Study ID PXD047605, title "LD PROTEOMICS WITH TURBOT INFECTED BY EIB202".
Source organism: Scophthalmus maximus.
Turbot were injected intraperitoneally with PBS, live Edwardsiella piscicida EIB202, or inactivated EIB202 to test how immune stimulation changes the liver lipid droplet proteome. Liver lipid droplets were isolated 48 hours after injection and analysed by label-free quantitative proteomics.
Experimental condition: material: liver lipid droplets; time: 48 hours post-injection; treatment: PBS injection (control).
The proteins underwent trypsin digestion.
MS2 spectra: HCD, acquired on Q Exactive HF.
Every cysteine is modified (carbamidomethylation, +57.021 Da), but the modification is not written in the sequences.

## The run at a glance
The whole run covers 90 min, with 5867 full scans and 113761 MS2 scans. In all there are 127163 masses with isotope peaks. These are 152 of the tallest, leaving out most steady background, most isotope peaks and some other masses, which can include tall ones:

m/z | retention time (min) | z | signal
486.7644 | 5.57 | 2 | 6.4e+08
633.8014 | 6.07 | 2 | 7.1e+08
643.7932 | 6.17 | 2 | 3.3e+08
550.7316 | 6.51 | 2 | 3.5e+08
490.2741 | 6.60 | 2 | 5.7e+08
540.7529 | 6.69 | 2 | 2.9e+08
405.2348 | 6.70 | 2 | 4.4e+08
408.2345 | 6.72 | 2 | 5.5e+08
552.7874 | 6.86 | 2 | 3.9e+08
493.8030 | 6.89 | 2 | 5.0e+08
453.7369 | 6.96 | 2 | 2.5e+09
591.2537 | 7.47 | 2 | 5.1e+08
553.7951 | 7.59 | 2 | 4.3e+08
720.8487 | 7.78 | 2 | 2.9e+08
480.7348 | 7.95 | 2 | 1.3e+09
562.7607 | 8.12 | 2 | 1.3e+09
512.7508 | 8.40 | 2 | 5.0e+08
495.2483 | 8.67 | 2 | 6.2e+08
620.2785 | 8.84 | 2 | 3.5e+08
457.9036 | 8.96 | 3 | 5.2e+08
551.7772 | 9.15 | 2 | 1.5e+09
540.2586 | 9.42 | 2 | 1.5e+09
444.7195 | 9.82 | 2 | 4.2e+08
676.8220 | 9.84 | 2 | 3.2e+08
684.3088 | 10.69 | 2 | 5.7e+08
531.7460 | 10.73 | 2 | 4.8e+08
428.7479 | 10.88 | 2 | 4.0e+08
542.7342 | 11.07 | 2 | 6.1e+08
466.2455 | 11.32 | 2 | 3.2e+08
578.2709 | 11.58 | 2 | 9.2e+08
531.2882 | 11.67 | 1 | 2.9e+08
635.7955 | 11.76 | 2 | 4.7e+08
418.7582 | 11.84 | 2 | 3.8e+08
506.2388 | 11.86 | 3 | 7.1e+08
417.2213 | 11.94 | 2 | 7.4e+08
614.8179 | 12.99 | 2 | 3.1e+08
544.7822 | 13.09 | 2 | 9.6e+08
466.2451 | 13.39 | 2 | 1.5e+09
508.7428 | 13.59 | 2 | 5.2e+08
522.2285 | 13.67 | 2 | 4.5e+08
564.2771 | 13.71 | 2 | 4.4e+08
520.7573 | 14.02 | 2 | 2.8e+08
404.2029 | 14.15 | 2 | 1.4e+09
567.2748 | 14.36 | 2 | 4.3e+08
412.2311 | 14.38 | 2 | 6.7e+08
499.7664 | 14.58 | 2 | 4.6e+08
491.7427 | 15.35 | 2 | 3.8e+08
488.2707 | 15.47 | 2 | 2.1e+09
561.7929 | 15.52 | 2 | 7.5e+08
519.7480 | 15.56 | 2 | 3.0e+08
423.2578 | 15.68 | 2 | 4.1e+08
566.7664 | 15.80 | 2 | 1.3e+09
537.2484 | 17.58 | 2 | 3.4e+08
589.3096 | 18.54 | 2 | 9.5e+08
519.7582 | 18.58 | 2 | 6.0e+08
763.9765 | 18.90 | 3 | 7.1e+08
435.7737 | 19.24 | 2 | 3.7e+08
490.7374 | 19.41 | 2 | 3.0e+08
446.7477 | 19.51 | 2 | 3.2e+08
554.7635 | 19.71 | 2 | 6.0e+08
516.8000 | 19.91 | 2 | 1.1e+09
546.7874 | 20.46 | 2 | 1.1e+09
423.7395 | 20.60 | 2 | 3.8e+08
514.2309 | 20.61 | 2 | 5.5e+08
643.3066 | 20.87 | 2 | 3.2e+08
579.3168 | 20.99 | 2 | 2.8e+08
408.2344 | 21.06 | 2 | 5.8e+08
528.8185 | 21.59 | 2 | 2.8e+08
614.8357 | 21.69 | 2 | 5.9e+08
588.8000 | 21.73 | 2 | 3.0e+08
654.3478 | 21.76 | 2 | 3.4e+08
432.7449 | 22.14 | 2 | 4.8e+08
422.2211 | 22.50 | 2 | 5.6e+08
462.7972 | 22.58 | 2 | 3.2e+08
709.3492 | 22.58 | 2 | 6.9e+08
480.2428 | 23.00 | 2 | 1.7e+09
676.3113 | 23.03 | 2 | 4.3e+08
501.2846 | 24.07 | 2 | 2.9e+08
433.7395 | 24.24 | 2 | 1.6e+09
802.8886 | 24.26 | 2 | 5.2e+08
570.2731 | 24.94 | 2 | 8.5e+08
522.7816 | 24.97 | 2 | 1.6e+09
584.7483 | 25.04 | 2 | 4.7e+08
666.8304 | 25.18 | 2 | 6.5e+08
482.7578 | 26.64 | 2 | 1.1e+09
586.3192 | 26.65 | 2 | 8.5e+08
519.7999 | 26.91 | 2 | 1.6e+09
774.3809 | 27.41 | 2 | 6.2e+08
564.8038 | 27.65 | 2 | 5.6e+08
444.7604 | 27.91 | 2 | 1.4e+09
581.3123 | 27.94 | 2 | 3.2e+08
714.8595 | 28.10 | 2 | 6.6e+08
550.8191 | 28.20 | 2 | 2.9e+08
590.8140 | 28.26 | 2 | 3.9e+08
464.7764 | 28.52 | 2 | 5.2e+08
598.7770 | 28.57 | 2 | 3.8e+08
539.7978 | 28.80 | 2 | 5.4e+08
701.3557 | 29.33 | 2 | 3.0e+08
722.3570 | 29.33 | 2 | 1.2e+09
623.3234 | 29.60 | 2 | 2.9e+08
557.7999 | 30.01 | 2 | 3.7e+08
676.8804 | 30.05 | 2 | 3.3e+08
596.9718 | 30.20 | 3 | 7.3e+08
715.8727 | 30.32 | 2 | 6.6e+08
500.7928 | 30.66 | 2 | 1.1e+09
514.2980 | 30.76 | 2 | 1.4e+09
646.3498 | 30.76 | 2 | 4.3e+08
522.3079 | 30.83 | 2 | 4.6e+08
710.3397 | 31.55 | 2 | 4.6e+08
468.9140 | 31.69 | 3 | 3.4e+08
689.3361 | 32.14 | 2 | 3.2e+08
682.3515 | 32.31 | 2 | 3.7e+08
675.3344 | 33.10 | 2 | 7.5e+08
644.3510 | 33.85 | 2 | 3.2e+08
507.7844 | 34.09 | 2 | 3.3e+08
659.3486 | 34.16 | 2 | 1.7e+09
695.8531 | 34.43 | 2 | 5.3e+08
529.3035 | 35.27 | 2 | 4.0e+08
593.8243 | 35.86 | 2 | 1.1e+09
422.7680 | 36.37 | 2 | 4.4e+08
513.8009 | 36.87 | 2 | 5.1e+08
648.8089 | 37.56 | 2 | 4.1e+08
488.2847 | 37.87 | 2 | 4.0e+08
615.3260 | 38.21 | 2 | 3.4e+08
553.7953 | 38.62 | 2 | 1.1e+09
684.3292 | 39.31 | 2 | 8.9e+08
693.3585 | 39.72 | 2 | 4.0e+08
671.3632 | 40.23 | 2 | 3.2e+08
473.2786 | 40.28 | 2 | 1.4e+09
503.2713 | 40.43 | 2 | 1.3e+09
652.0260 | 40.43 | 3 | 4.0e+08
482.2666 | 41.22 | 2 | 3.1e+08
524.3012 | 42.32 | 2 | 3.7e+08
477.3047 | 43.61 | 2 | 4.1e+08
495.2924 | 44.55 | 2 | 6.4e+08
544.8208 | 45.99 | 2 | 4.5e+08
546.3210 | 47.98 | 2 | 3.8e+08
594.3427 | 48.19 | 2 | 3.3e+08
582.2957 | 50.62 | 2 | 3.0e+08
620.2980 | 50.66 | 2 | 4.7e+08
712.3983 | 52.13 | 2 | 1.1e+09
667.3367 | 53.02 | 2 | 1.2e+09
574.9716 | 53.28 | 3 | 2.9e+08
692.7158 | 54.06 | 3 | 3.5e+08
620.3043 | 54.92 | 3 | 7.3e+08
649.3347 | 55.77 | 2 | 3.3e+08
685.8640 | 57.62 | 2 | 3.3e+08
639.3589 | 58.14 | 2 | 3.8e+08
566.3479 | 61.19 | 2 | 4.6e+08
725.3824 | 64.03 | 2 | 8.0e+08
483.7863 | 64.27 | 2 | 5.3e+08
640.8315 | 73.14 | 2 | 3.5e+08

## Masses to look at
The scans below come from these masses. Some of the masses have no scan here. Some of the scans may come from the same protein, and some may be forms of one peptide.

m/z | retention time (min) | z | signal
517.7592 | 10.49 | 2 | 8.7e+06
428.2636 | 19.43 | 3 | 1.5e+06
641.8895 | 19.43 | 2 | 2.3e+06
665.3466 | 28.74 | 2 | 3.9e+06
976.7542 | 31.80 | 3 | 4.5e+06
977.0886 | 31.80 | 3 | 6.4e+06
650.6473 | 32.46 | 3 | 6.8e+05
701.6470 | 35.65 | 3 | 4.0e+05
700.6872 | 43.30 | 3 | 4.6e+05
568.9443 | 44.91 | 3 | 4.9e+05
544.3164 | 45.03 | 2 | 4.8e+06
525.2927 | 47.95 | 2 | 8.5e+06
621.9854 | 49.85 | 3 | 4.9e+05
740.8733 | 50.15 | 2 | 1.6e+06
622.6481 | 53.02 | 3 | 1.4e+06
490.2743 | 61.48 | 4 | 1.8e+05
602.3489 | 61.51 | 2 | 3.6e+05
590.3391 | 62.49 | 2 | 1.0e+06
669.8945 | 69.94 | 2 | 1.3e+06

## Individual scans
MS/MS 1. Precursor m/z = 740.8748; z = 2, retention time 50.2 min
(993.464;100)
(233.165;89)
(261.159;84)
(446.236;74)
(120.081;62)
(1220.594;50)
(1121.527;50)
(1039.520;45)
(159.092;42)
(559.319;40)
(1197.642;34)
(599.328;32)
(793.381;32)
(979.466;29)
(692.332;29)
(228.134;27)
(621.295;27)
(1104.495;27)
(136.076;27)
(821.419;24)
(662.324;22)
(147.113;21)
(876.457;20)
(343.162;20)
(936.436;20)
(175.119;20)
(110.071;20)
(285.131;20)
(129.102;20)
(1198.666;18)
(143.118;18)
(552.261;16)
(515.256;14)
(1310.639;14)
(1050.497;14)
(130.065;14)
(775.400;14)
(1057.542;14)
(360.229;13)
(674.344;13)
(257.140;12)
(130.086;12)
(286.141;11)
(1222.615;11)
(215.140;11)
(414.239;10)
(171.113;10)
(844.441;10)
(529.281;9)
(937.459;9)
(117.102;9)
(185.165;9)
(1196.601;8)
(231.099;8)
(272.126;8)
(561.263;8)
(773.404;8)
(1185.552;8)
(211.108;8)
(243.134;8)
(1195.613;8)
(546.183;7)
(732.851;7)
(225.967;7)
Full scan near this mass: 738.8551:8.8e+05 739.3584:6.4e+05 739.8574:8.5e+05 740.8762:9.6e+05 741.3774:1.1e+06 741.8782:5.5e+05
Matched peaks:
y1 +R 175.12
y4 +PSS 446.24
y5 +I 559.32
y6 +D 674.34
y7 +F 821.42
y8 +D 936.44
y9 +G 993.46
y10 +Q 1121.53
y10++ 561.26
y11 +V 1220.59
b2 +FI 261.16
b3 +V 360.23
y10-NH3 1104.50
y10-H2O++ 552.26
a2 233.17
internal-VQ 228.13
internal-PSS 272.13
imm(F) 120.08
Best hit: FIVQGDFDIPSSR
Certainty: 0.99

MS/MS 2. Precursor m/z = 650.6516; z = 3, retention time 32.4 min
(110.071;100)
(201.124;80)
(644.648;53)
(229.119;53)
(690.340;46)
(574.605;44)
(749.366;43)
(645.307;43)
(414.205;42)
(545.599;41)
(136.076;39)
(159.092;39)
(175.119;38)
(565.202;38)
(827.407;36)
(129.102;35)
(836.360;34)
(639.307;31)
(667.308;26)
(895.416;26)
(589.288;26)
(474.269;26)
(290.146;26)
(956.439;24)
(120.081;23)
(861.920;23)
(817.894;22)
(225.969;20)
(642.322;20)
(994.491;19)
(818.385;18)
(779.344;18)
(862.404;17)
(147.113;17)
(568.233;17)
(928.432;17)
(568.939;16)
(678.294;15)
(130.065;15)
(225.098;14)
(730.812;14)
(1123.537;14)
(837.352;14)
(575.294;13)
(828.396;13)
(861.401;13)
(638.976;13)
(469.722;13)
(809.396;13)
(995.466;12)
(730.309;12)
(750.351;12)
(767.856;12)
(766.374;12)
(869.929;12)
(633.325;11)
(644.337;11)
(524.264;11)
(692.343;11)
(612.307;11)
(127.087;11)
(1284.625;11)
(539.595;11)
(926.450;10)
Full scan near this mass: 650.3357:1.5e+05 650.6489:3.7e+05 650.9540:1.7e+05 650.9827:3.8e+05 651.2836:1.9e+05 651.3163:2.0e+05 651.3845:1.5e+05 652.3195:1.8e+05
Matched peaks:
y1 +R 175.12
y4 +GLE 474.27
y5 +D 589.29
y6 +T 690.34
y7 +H 827.41
y7++ 414.21
y8 +E 956.44
y11++ +VEV 642.32
y13++ +DV 749.37
y14++ +H 817.89
y14+++ 545.60
y15++ +S 861.40
y15+++ 574.61
y16+++ +L 612.31
b2 +DL 229.12
b5 +SHD 568.23
b6 +V 667.31
b7 +V 766.37
b8 +E 895.42
b9 +V 994.49
b10 +E 1123.54
y7-H2O 809.40
y8-H2O++ 469.72
a2 201.12
a6 639.31
precursor-H2O+++ 644.65
internal-SH 225.10
imm(H) 110.07
Best hit: DLSHDVVEVEHTDGLER
Certainty: 0.90

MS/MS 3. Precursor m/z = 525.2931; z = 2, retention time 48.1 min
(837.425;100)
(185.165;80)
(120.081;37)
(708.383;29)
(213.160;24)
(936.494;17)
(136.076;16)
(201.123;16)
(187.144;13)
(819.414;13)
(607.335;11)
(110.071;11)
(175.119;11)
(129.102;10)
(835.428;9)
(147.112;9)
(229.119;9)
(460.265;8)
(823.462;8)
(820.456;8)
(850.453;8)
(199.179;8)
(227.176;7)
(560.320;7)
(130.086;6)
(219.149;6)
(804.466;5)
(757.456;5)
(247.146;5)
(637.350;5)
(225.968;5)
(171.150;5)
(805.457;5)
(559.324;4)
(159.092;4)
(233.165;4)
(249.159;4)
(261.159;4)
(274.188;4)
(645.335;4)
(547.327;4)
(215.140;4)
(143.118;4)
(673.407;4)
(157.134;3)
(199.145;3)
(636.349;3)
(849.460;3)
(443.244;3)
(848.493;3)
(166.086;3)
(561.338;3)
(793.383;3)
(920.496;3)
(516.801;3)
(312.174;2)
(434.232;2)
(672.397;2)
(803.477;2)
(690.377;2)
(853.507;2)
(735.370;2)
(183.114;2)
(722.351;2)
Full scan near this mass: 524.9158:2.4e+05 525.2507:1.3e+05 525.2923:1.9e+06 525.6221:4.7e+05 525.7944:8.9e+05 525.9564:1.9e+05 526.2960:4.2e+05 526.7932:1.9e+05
Matched peaks:
y1 +R 175.12
y2 +V 274.19
y3 +W 460.27
y4 +F 607.34
y5 +T 708.38
y6 +E 837.43
y7 +V 936.49
b2 +LV 213.16
y5-H2O 690.38
y6-H2O 819.41
a2 185.17
internal-VE-CO 201.12
internal-VE 229.12
imm(F) 120.08
imm(W) 159.09
Best hit: LVETFWVR
Certainty: 0.99

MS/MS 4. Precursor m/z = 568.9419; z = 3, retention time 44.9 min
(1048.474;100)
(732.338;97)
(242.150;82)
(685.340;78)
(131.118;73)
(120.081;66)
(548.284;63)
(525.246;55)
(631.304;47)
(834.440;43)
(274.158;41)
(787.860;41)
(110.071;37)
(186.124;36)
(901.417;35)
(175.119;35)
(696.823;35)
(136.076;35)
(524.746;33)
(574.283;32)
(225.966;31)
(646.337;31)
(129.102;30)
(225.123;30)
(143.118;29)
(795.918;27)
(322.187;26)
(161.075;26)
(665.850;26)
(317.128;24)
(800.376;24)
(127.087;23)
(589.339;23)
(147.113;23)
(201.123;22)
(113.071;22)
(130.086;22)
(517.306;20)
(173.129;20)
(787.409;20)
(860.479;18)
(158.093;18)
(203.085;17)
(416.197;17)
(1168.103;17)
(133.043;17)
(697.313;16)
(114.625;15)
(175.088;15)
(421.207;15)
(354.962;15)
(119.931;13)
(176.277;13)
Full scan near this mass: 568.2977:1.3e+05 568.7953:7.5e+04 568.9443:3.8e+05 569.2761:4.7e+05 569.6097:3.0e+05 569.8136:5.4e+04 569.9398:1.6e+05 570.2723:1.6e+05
Matched peaks:
y1 +R 175.12
y2 +F 322.19
y4 +PE 548.28
y5 +H 685.34
y6 +D 800.38
y7 +T 901.42
y8 +F 1048.47
y8++ 524.75
y9++ +V 574.28
y10++ +N 631.30
y11++ +M 696.82
y12++ +A 732.34
b2 +LQ 242.15
y1-NH3 158.09
y13-NH3++ 787.86
b2-NH3 225.12
internal-AM-CO 175.09
internal-AM 203.09
internal-AMN 317.13
internal-AMNV 416.20
imm(H) 110.07
imm(F) 120.08
Best hit: LQAMNVFTDHPEFR
Certainty: 0.99

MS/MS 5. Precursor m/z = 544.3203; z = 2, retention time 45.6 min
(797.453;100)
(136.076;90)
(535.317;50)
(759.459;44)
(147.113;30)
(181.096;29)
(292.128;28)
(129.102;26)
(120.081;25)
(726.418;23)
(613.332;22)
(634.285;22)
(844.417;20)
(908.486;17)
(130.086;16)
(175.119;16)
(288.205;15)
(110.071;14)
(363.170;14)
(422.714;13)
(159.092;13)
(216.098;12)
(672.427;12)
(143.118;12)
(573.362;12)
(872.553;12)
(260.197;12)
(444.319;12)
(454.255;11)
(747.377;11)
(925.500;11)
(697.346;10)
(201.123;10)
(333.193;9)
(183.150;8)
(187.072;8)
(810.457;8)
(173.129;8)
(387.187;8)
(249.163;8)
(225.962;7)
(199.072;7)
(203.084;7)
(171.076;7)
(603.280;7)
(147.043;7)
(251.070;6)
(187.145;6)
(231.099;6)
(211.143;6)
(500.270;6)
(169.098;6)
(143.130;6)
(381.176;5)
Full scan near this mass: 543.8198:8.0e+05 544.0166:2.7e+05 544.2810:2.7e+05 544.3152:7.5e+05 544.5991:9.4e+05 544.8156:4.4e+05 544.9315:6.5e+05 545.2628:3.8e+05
Matched peaks:
y1 +K 147.11
y2 +I 260.20
y4 +AL 444.32
y5 +E 573.36
y6 +V 672.43
y7 +S 759.46
y8 +I 872.55
b2 +QS 216.10
y1-H2O 129.10
y1-NH3 130.09
b2-NH3 199.07
b7-H2O 697.35
precursor-H2O++ 535.32
internal-SVEA 387.19
Best hit: QSISVEALIK
Certainty: 0.99

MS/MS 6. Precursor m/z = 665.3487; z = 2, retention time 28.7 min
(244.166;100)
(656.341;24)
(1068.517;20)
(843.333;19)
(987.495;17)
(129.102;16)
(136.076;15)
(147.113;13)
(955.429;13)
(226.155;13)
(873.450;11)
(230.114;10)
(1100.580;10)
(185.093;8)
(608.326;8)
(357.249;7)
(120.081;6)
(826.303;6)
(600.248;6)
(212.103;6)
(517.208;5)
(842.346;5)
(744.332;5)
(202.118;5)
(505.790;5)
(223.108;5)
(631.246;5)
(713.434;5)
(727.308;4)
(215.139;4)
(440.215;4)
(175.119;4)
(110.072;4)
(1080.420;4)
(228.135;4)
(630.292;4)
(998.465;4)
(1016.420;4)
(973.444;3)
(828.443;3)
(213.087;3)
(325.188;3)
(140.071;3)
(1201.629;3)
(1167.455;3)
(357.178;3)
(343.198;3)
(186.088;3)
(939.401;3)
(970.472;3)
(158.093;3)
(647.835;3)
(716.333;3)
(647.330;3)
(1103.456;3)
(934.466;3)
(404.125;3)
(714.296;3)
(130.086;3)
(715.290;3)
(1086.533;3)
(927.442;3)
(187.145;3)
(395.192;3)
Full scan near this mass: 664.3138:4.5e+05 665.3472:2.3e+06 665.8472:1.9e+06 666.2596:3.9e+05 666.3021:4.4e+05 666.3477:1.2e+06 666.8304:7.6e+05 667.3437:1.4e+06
Matched peaks:
y1 +K 147.11
y2 +P 244.17
y3 +I 357.25
y7 873.45
y8 +N 987.50
y9 +L 1100.58
y10 +T 1201.63
b2 +QT 230.11
b3 +L 343.20
b8 973.44
b9 +I 1086.53
y1-H2O 129.10
y1-NH3 130.09
y2-H2O 226.16
y8-NH3 970.47
b2-H2O 212.10
b2-NH3 213.09
b3-H2O 325.19
b4-NH3 440.22
b5-NH3 600.25
b7-H2O 842.35
b7-NH3 843.33
b8-H2O 955.43
b9-H2O 1068.52
a2 202.12
precursor-H2O++ 656.34
internal-TL-CO 187.15
internal-TL 215.14
internal-LN 228.14
internal-NEL 357.18
internal-CNE 404.13
internal-CNEL 517.21
Best hit: QTLNCNELIPK
Certainty: 0.99

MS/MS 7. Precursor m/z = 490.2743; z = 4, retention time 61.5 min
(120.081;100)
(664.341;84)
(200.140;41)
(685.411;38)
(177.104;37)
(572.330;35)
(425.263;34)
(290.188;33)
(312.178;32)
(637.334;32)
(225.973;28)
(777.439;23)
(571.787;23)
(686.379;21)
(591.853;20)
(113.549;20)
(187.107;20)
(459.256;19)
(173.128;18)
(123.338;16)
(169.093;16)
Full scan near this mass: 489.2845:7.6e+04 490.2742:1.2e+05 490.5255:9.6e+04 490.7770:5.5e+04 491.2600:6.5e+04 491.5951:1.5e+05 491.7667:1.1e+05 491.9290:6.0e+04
Matched peaks:
y2 +HR 312.18
y3 +L 425.26
y4 +F 572.33
y5 +L 685.41
b11++ 637.33
b10-H2O++ 571.79
a2 200.14
imm(F) 120.08
Best hit: NLFHDVHPSLLLFLHR
Certainty: 0.90

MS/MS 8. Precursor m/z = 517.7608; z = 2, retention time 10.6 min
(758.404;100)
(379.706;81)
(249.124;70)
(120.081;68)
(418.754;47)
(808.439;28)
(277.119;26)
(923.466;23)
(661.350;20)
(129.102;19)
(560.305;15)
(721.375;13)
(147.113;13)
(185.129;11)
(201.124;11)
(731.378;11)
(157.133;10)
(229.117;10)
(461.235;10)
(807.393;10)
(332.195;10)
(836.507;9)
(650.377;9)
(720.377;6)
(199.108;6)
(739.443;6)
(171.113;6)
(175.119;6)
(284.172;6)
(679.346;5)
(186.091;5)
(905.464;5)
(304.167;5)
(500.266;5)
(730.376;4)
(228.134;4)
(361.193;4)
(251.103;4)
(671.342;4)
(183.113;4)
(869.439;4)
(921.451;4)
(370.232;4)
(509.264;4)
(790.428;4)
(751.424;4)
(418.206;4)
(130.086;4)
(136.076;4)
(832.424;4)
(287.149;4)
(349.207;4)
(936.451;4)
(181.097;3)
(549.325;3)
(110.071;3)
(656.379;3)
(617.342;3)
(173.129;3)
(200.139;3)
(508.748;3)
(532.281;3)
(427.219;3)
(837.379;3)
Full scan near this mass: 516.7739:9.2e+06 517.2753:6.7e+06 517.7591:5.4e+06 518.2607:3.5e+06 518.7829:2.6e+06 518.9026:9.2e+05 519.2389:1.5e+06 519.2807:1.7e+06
Matched peaks:
y1 +K 147.11
y3 +GQ 332.20
y4 +E 461.24
y5 +V 560.31
y6 +T 661.35
y7 +P 758.40
y7++ 379.71
b2 +FE 277.12
y1-H2O 129.10
y1-NH3 130.09
y8-H2O 869.44
a2 249.12
internal-PT-CO 171.11
internal-TV-CO 173.13
internal-PT-H2O 181.10
internal-TV-H2O 183.11
internal-PT 199.11
internal-TV 201.12
internal-VE 229.12
internal-EPTV 427.22
imm(F) 120.08
Best hit: FEPTVEGQK
Certainty: 0.99

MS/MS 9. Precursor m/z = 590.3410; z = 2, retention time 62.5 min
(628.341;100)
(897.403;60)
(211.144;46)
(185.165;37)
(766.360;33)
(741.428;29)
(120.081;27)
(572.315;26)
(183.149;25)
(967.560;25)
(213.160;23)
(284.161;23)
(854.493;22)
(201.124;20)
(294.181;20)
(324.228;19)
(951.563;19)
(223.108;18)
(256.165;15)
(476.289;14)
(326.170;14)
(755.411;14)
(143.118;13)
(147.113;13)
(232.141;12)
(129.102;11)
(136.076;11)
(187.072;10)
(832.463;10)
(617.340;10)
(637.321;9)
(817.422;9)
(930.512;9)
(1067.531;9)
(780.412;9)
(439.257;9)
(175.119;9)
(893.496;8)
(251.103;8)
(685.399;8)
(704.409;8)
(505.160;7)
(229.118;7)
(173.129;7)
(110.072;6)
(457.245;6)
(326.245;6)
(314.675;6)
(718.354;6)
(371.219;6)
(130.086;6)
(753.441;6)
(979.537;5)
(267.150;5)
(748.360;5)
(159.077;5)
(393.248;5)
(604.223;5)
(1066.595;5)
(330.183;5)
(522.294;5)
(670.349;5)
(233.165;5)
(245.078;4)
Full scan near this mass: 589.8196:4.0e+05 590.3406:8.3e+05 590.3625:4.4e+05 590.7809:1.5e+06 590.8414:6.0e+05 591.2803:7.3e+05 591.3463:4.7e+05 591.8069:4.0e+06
Matched peaks:
y1 +R 175.12
y2 +G 232.14
y6 628.34
y6++ 314.68
y7 +I 741.43
y7++ 371.22
y9 +PI 951.56
y9++ 476.29
b2 +DL 229.12
b3 +P 326.17
b4 +I 439.26
a2 201.12
internal-LPI 324.23
Best hit: DLPIIPLADGR
Certainty: 0.75
Alternative assignments: something unlisted (confidence 0.25)

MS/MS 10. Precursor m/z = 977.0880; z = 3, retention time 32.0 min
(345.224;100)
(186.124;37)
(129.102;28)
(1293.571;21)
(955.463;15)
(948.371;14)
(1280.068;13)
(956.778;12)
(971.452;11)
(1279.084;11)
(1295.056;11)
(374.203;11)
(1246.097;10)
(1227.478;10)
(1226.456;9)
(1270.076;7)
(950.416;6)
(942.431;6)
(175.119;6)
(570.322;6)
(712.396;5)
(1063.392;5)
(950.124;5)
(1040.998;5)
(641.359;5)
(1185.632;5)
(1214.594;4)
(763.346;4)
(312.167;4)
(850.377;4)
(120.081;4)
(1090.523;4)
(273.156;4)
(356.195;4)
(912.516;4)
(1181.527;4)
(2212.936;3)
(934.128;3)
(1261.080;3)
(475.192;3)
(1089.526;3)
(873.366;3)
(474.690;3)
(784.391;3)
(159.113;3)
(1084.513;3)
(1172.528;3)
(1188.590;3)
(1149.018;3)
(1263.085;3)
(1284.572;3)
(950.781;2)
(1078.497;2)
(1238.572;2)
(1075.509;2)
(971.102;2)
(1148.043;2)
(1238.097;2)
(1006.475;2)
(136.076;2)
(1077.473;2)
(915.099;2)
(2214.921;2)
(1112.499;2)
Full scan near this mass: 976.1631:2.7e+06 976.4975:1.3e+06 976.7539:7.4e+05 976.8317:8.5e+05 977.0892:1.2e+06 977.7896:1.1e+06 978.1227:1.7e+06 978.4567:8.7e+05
Matched peaks:
y8 948.37
y8++ 474.69
y9 +D 1063.39
y10 +Y 1226.46
b8 784.39
b11 +SAF 1089.53
b12 +V 1188.59
y1-H2O 129.10
y2-H2O 186.12
a2 159.11
imm(F) 120.08
imm(Y) 136.08
y8++ iso1 475.19
b11 iso1 1090.52
Best hit: SVGGKPEESAFVDNDGIYDPECENDGK as its M+1 isotope
Certainty: 0.55
Alternative assignments: something unlisted (confidence 0.45)

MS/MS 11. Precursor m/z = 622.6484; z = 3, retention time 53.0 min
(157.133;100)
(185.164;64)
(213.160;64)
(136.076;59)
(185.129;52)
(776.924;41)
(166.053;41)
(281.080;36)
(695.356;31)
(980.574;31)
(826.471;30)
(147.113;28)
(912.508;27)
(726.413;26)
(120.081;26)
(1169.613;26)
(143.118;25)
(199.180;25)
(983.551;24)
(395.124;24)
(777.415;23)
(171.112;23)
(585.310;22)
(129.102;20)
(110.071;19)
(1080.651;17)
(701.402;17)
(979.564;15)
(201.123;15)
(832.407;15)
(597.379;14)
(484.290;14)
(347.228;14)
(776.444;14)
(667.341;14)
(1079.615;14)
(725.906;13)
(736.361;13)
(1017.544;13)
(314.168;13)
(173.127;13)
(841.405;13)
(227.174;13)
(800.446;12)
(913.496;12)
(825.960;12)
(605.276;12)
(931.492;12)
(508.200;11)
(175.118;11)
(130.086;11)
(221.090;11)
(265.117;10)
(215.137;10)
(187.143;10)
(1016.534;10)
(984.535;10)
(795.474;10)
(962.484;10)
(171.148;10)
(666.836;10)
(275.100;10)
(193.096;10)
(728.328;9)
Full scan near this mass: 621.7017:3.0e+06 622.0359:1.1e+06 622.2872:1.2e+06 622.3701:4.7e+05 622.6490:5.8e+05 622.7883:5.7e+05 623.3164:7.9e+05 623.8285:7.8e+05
Matched peaks:
y1 +K 147.11
y3 +SL 347.23
y4 +H 484.29
y5 +L 597.38
y8 +DSI 912.51
y9 +A 983.55
y11 +GE 1169.61
y11++ 585.31
y12++ +Y 666.84
y13++ +G 695.36
y15++ +EY 841.41
b2 +AL 185.13
b3 +E 314.17
y1-H2O 129.10
y1-NH3 130.09
y15-H2O++ 832.41
a2 157.13
imm(H) 110.07
imm(Y) 136.08
y12++ iso1 667.34
Best hit: ALEYGYGEADSILHSLK
Certainty: 0.99

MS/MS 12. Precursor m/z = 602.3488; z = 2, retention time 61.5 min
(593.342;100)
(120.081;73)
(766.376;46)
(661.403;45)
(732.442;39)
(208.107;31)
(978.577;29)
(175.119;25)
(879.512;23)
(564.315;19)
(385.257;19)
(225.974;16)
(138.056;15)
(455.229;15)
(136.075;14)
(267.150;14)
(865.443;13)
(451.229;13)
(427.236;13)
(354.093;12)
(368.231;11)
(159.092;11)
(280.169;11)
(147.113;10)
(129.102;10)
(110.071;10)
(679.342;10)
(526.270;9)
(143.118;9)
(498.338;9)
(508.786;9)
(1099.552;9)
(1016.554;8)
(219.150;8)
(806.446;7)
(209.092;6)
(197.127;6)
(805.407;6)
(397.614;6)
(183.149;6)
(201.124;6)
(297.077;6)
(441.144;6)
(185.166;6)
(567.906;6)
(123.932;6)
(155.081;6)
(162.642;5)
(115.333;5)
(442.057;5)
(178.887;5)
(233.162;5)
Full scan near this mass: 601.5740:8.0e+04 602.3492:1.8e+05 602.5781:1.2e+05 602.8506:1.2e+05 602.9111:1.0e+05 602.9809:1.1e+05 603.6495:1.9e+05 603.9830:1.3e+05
Matched peaks:
y1 +R 175.12
y3 +PL 385.26
y4 +L 498.34
y5 +Y 661.40
y6 +A 732.44
y7 +F 879.51
y8 +V 978.58
y3-NH3 368.23
b2-H2O 208.11
b2-NH3 209.09
b4-NH3 455.23
b5-NH3 526.27
precursor-H2O++ 593.34
internal-PV 197.13
imm(F) 120.08
imm(Y) 136.08
Best hit: QPVFAYLPLR
Certainty: 0.99

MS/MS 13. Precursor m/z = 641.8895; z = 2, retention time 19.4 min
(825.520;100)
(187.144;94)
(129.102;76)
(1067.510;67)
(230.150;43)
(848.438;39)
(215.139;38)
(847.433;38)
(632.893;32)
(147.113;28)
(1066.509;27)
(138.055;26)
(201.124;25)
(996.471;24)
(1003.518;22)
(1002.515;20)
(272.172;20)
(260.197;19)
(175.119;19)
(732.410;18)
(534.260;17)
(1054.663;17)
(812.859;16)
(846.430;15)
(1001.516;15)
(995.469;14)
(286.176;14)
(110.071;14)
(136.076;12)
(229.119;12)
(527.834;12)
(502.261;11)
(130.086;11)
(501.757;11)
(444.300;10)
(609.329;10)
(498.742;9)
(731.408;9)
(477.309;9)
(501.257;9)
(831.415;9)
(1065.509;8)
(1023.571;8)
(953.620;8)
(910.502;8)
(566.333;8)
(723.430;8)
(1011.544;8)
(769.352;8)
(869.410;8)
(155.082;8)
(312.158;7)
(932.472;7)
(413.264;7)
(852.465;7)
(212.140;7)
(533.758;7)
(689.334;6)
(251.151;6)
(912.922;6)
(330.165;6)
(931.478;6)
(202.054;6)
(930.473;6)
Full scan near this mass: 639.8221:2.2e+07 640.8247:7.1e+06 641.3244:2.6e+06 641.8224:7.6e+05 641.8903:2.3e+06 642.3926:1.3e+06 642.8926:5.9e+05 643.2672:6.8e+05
Matched peaks:
y1 +K 147.11
y2 +L 260.20
y8 825.52
y8++ 413.26
y9 +K 953.62
y9++ 477.31
y10 +T 1054.66
y10++ 527.83
b2 +EV 229.12
b3 +T 330.17
b9 910.50
y1-H2O 129.10
y1-NH3 130.09
b3-H2O 312.16
a2 201.12
internal-PVNAAL 566.33
Best hit: EVTKPVNAALLK
Certainty: 0.99

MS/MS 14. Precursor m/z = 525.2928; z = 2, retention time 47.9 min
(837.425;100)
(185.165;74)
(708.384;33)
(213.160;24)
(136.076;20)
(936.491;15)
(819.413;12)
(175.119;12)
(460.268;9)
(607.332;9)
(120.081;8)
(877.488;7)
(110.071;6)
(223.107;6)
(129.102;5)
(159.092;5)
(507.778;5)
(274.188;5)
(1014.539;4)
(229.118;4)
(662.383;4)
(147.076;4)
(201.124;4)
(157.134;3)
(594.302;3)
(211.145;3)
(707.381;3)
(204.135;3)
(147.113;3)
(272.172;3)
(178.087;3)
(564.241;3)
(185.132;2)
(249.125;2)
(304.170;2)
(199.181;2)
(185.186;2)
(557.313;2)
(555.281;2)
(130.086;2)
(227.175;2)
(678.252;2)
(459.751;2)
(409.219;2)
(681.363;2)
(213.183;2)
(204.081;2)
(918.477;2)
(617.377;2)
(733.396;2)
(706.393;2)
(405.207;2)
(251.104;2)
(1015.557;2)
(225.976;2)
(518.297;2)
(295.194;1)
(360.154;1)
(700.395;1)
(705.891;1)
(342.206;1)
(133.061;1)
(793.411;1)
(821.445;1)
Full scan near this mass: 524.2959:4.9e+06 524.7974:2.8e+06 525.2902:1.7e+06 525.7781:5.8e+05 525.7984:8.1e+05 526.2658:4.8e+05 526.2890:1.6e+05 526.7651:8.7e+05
Same precursor as scan 3 and at about the same time. Recurring here: scan 3's b2, y1, y2, y3, y4, y5, y6 and y7.
Matched peaks:
y1 +R 175.12
y2 +V 274.19
y3 +W 460.27
y4 +F 607.33
y4++ 304.17
y5 +T 708.38
y6 +E 837.43
y7 +V 936.49
b2 +LV 213.16
b3 +E 342.21
y6-H2O 819.41
y7-H2O 918.48
y7-H2O++ 459.75
a2 185.17
internal-VE-CO 201.12
internal-VE 229.12
internal-TF 249.13
imm(F) 120.08
imm(W) 159.09
Best hit: LVETFWVR
Certainty: 0.99

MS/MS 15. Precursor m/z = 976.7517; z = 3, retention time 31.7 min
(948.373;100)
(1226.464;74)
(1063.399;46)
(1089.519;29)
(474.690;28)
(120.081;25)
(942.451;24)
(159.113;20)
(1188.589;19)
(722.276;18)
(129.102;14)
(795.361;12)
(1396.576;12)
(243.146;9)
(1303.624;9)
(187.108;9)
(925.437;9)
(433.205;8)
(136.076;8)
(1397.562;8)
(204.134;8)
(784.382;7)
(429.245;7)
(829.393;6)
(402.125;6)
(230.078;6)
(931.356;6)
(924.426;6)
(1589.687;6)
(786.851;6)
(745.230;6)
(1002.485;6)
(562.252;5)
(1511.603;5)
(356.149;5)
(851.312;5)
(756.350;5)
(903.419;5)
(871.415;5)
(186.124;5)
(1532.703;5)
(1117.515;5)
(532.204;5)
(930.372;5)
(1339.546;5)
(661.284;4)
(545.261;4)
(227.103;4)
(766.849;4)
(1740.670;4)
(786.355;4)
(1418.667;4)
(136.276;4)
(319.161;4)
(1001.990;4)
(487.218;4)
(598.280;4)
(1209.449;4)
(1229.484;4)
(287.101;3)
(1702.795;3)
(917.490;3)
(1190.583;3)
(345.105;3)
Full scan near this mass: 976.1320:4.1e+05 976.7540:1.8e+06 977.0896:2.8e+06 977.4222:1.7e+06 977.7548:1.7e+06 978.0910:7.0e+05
Matched peaks:
y2 +GK 204.13
y3 +D 319.16
y4 +N 433.21
y5 +E 562.25
y6 +C 722.28
y7 +E 851.31
y8 +P 948.37
y8++ 474.69
y9 +D 1063.40
y9++ 532.20
y10 +Y 1226.46
y11 +I 1339.55
y12 +G 1396.58
y13 +D 1511.60
y15 +DN 1740.67
b2 +SV 187.11
b5 +GGK 429.25
b8 +PEE 784.38
b9 +S 871.42
b10 +A 942.45
b11 +F 1089.52
b11++ 545.26
b12 +V 1188.59
b13 +D 1303.62
b15++ +ND 766.85
b16++ +G 795.36
b17 +I 1702.80
y1-H2O 129.10
y2-H2O 186.12
y8-H2O 930.37
y8-NH3 931.36
y10-NH3 1209.45
b10-NH3 925.44
b16-H2O++ 786.36
b16-NH3++ 786.85
a2 159.11
internal-PE 227.10
internal-DN 230.08
internal-GGK 243.15
internal-NDG 287.10
internal-DND 345.11
internal-DNDG 402.13
internal-PEESAF 661.28
imm(F) 120.08
imm(Y) 136.08
Best hit: SVGGKPEESAFVDNDGIYDPECENDGK
Certainty: 0.99

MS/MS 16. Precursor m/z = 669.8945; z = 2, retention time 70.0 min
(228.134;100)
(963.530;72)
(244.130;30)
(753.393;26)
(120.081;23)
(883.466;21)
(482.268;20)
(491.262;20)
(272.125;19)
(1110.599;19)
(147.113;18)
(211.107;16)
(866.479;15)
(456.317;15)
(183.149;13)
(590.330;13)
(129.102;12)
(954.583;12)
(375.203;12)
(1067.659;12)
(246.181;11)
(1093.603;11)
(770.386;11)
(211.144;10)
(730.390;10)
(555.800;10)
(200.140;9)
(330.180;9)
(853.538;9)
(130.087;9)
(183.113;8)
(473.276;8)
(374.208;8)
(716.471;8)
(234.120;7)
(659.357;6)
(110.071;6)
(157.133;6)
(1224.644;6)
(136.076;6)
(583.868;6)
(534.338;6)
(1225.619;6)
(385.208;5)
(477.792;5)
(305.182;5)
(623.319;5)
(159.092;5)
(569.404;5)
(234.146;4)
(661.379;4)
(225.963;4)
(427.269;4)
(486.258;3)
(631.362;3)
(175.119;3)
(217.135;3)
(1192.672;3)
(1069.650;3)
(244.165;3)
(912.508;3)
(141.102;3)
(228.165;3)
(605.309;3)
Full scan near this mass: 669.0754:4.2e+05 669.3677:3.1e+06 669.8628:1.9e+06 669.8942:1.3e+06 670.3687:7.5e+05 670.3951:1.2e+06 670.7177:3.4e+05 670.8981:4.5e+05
Matched peaks: no assignments
Best hit: not identified

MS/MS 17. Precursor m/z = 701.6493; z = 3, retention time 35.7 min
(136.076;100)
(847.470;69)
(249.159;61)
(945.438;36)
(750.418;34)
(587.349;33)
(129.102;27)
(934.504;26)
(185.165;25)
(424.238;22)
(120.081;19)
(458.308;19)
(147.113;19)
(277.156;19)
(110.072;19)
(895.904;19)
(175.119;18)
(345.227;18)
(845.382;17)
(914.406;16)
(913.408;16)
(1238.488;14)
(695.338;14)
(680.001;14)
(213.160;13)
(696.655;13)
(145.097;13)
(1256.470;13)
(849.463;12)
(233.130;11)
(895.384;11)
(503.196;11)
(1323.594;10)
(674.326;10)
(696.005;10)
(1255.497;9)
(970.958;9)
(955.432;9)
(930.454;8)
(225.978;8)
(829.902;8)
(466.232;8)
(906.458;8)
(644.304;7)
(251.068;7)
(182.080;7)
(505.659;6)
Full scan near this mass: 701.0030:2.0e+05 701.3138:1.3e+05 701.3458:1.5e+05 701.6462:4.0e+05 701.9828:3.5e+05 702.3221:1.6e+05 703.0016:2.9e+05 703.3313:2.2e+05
Matched peaks:
y1 +R 175.12
y3 +GI 345.23
y4 +L 458.31
y5 +E 587.35
y6 +Y 750.42
y7 +P 847.47
y7++ 424.24
y8 +S 934.50
y11 +NCD 1323.59
y15++ 913.41
b2 +YL 277.16
a2 249.16
imm(H) 110.07
imm(Y) 136.08
Best hit: YLSDHYNCDSPYELGIR as its M+1 isotope
Certainty: 0.99

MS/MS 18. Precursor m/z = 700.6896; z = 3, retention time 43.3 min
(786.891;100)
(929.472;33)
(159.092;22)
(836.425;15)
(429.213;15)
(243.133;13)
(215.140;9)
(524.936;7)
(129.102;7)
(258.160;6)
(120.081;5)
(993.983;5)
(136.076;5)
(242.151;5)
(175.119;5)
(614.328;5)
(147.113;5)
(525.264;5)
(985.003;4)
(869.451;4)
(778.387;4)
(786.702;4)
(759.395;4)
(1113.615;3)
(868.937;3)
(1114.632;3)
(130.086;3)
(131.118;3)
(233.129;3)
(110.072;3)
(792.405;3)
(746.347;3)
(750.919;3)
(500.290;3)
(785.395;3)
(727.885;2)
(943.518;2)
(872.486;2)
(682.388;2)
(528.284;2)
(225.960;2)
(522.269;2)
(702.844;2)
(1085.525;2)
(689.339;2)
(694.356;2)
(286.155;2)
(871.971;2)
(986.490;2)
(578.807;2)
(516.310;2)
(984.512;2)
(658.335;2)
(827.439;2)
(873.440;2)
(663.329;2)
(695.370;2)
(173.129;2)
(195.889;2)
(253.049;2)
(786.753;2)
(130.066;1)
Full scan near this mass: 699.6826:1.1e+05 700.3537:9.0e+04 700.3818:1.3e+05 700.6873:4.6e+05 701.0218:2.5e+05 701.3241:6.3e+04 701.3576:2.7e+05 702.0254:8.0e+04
Matched peaks:
y1 +R 175.12
y6 746.35
y9 +PLE 1085.53
y11++ +YR 702.84
y13++ +PA 786.89
y14++ +V 836.43
y15++ +W 929.47
y16++ +E 993.98
b2 +LE 243.13
b3 +W 429.21
b4 +V 528.28
y2-H2O 286.16
y13-NH3++ 778.39
a2 215.14
a4 500.29
imm(Y) 136.08
imm(W) 159.09
Best hit: LEWVPAYRPLEGEQQER
Certainty: 0.99

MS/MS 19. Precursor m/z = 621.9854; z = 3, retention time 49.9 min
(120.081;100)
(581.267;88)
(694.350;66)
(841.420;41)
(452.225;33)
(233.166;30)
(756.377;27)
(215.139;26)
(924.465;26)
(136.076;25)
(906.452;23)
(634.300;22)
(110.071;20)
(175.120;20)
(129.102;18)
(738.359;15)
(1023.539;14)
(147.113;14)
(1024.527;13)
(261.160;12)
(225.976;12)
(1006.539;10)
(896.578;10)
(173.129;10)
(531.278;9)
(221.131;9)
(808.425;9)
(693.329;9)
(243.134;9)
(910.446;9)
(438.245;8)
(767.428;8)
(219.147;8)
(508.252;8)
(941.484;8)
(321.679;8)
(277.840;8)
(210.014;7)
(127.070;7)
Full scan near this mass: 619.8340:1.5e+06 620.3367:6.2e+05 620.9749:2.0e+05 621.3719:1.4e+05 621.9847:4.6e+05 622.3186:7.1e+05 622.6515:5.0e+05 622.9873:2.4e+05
Matched peaks:
y1 +R 175.12
y3 +YN 452.23
y4 +E 581.27
y5 +I 694.35
y6 +F 841.42
b2 +EL 243.13
b6 756.38
b8 +PA 924.47
b9 +V 1023.54
b6-H2O 738.36
b8-H2O 906.45
a2 215.14
internal-LF-CO 233.17
internal-LF 261.16
imm(H) 110.07
imm(F) 120.08
imm(Y) 136.08
Best hit: ELFQHTPAVFIEYNR
Certainty: 0.99

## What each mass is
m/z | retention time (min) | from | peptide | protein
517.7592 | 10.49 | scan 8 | FEPTVEGQK | Thyroglobulin type-1 domain-containing protein (A0A6A4RYN0)
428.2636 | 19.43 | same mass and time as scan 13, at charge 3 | EVTKPVNAALLK | Thyroglobulin type-1 domain-containing protein (A0A6A4RYN0)
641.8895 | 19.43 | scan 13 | EVTKPVNAALLK | Thyroglobulin type-1 domain-containing protein (A0A6A4RYN0)
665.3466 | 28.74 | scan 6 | QTLNCNELIPK | Thyroglobulin type-1 domain-containing protein (A0A6A4RYN0)
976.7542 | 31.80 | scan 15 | SVGGKPEESAFVDNDGIYDPECENDGK | Thyroglobulin type-1 domain-containing protein (A0A6A4RYN0)
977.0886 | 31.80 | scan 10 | SVGGKPEESAFVDNDGIYDPECENDGK as its M+1 isotope (uncertain) | Thyroglobulin type-1 domain-containing protein (A0A6A4RYN0), if the peptide is right
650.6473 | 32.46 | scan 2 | DLSHDVVEVEHTDGLER | HTH OST-type domain-containing protein (A0A2U9CKY7)
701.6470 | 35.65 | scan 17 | YLSDHYNCDSPYELGIR as its M+1 isotope | HTH OST-type domain-containing protein (A0A2U9CKY7)
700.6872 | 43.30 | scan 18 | LEWVPAYRPLEGEQQER | HTH OST-type domain-containing protein (A0A2U9CKY7)
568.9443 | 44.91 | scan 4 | LQAMNVFTDHPEFR | HTH OST-type domain-containing protein (A0A2U9CKY7)
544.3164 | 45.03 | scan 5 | QSISVEALIK | HTH OST-type domain-containing protein (A0A2U9CKY7)
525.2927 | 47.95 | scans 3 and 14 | LVETFWVR | Thyroglobulin type-1 domain-containing protein (A0A6A4RYN0)
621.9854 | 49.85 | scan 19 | ELFQHTPAVFIEYNR | HTH OST-type domain-containing protein (A0A2U9CKY7)
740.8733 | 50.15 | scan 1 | FIVQGDFDIPSSR | HTH OST-type domain-containing protein (A0A2U9CKY7)
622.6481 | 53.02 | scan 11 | ALEYGYGEADSILHSLK | HTH OST-type domain-containing protein (A0A2U9CKY7)
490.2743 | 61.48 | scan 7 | NLFHDVHPSLLLFLHR | HTH OST-type domain-containing protein (A0A2U9CKY7)
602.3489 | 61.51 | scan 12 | QPVFAYLPLR | HTH OST-type domain-containing protein (A0A2U9CKY7)
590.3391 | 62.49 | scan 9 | DLPIIPLADGR (uncertain) | HTH OST-type domain-containing protein (A0A2U9CKY7), if the peptide is right
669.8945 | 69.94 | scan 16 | unknown | -

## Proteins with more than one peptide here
- Scans 1, 2, 4, 5, 7, 11, 12, 17, 18 and 19: 10 peptides of HTH OST-type domain-containing protein (SMAX5B_020075, A0A2U9CKY7). These scans cover residues 659-675, 1538-1553, 1574-1590, 1633-1642, 1648-1660, 1682-1695, 1839-1855, 2156-2172, 2213-2222 and 2275-2289 of its 3051 residues. Scan 9 may belong here too.
- Scans 3, 6, 8, 13, 14 and 15: 5 peptides of Thyroglobulin type-1 domain-containing protein (F2P81_019904, A0A6A4RYN0). These scans cover residues 48-58, 77-103, 138-145, 152-163 and 232-240 of its 327 residues. Scan 10 may belong here too.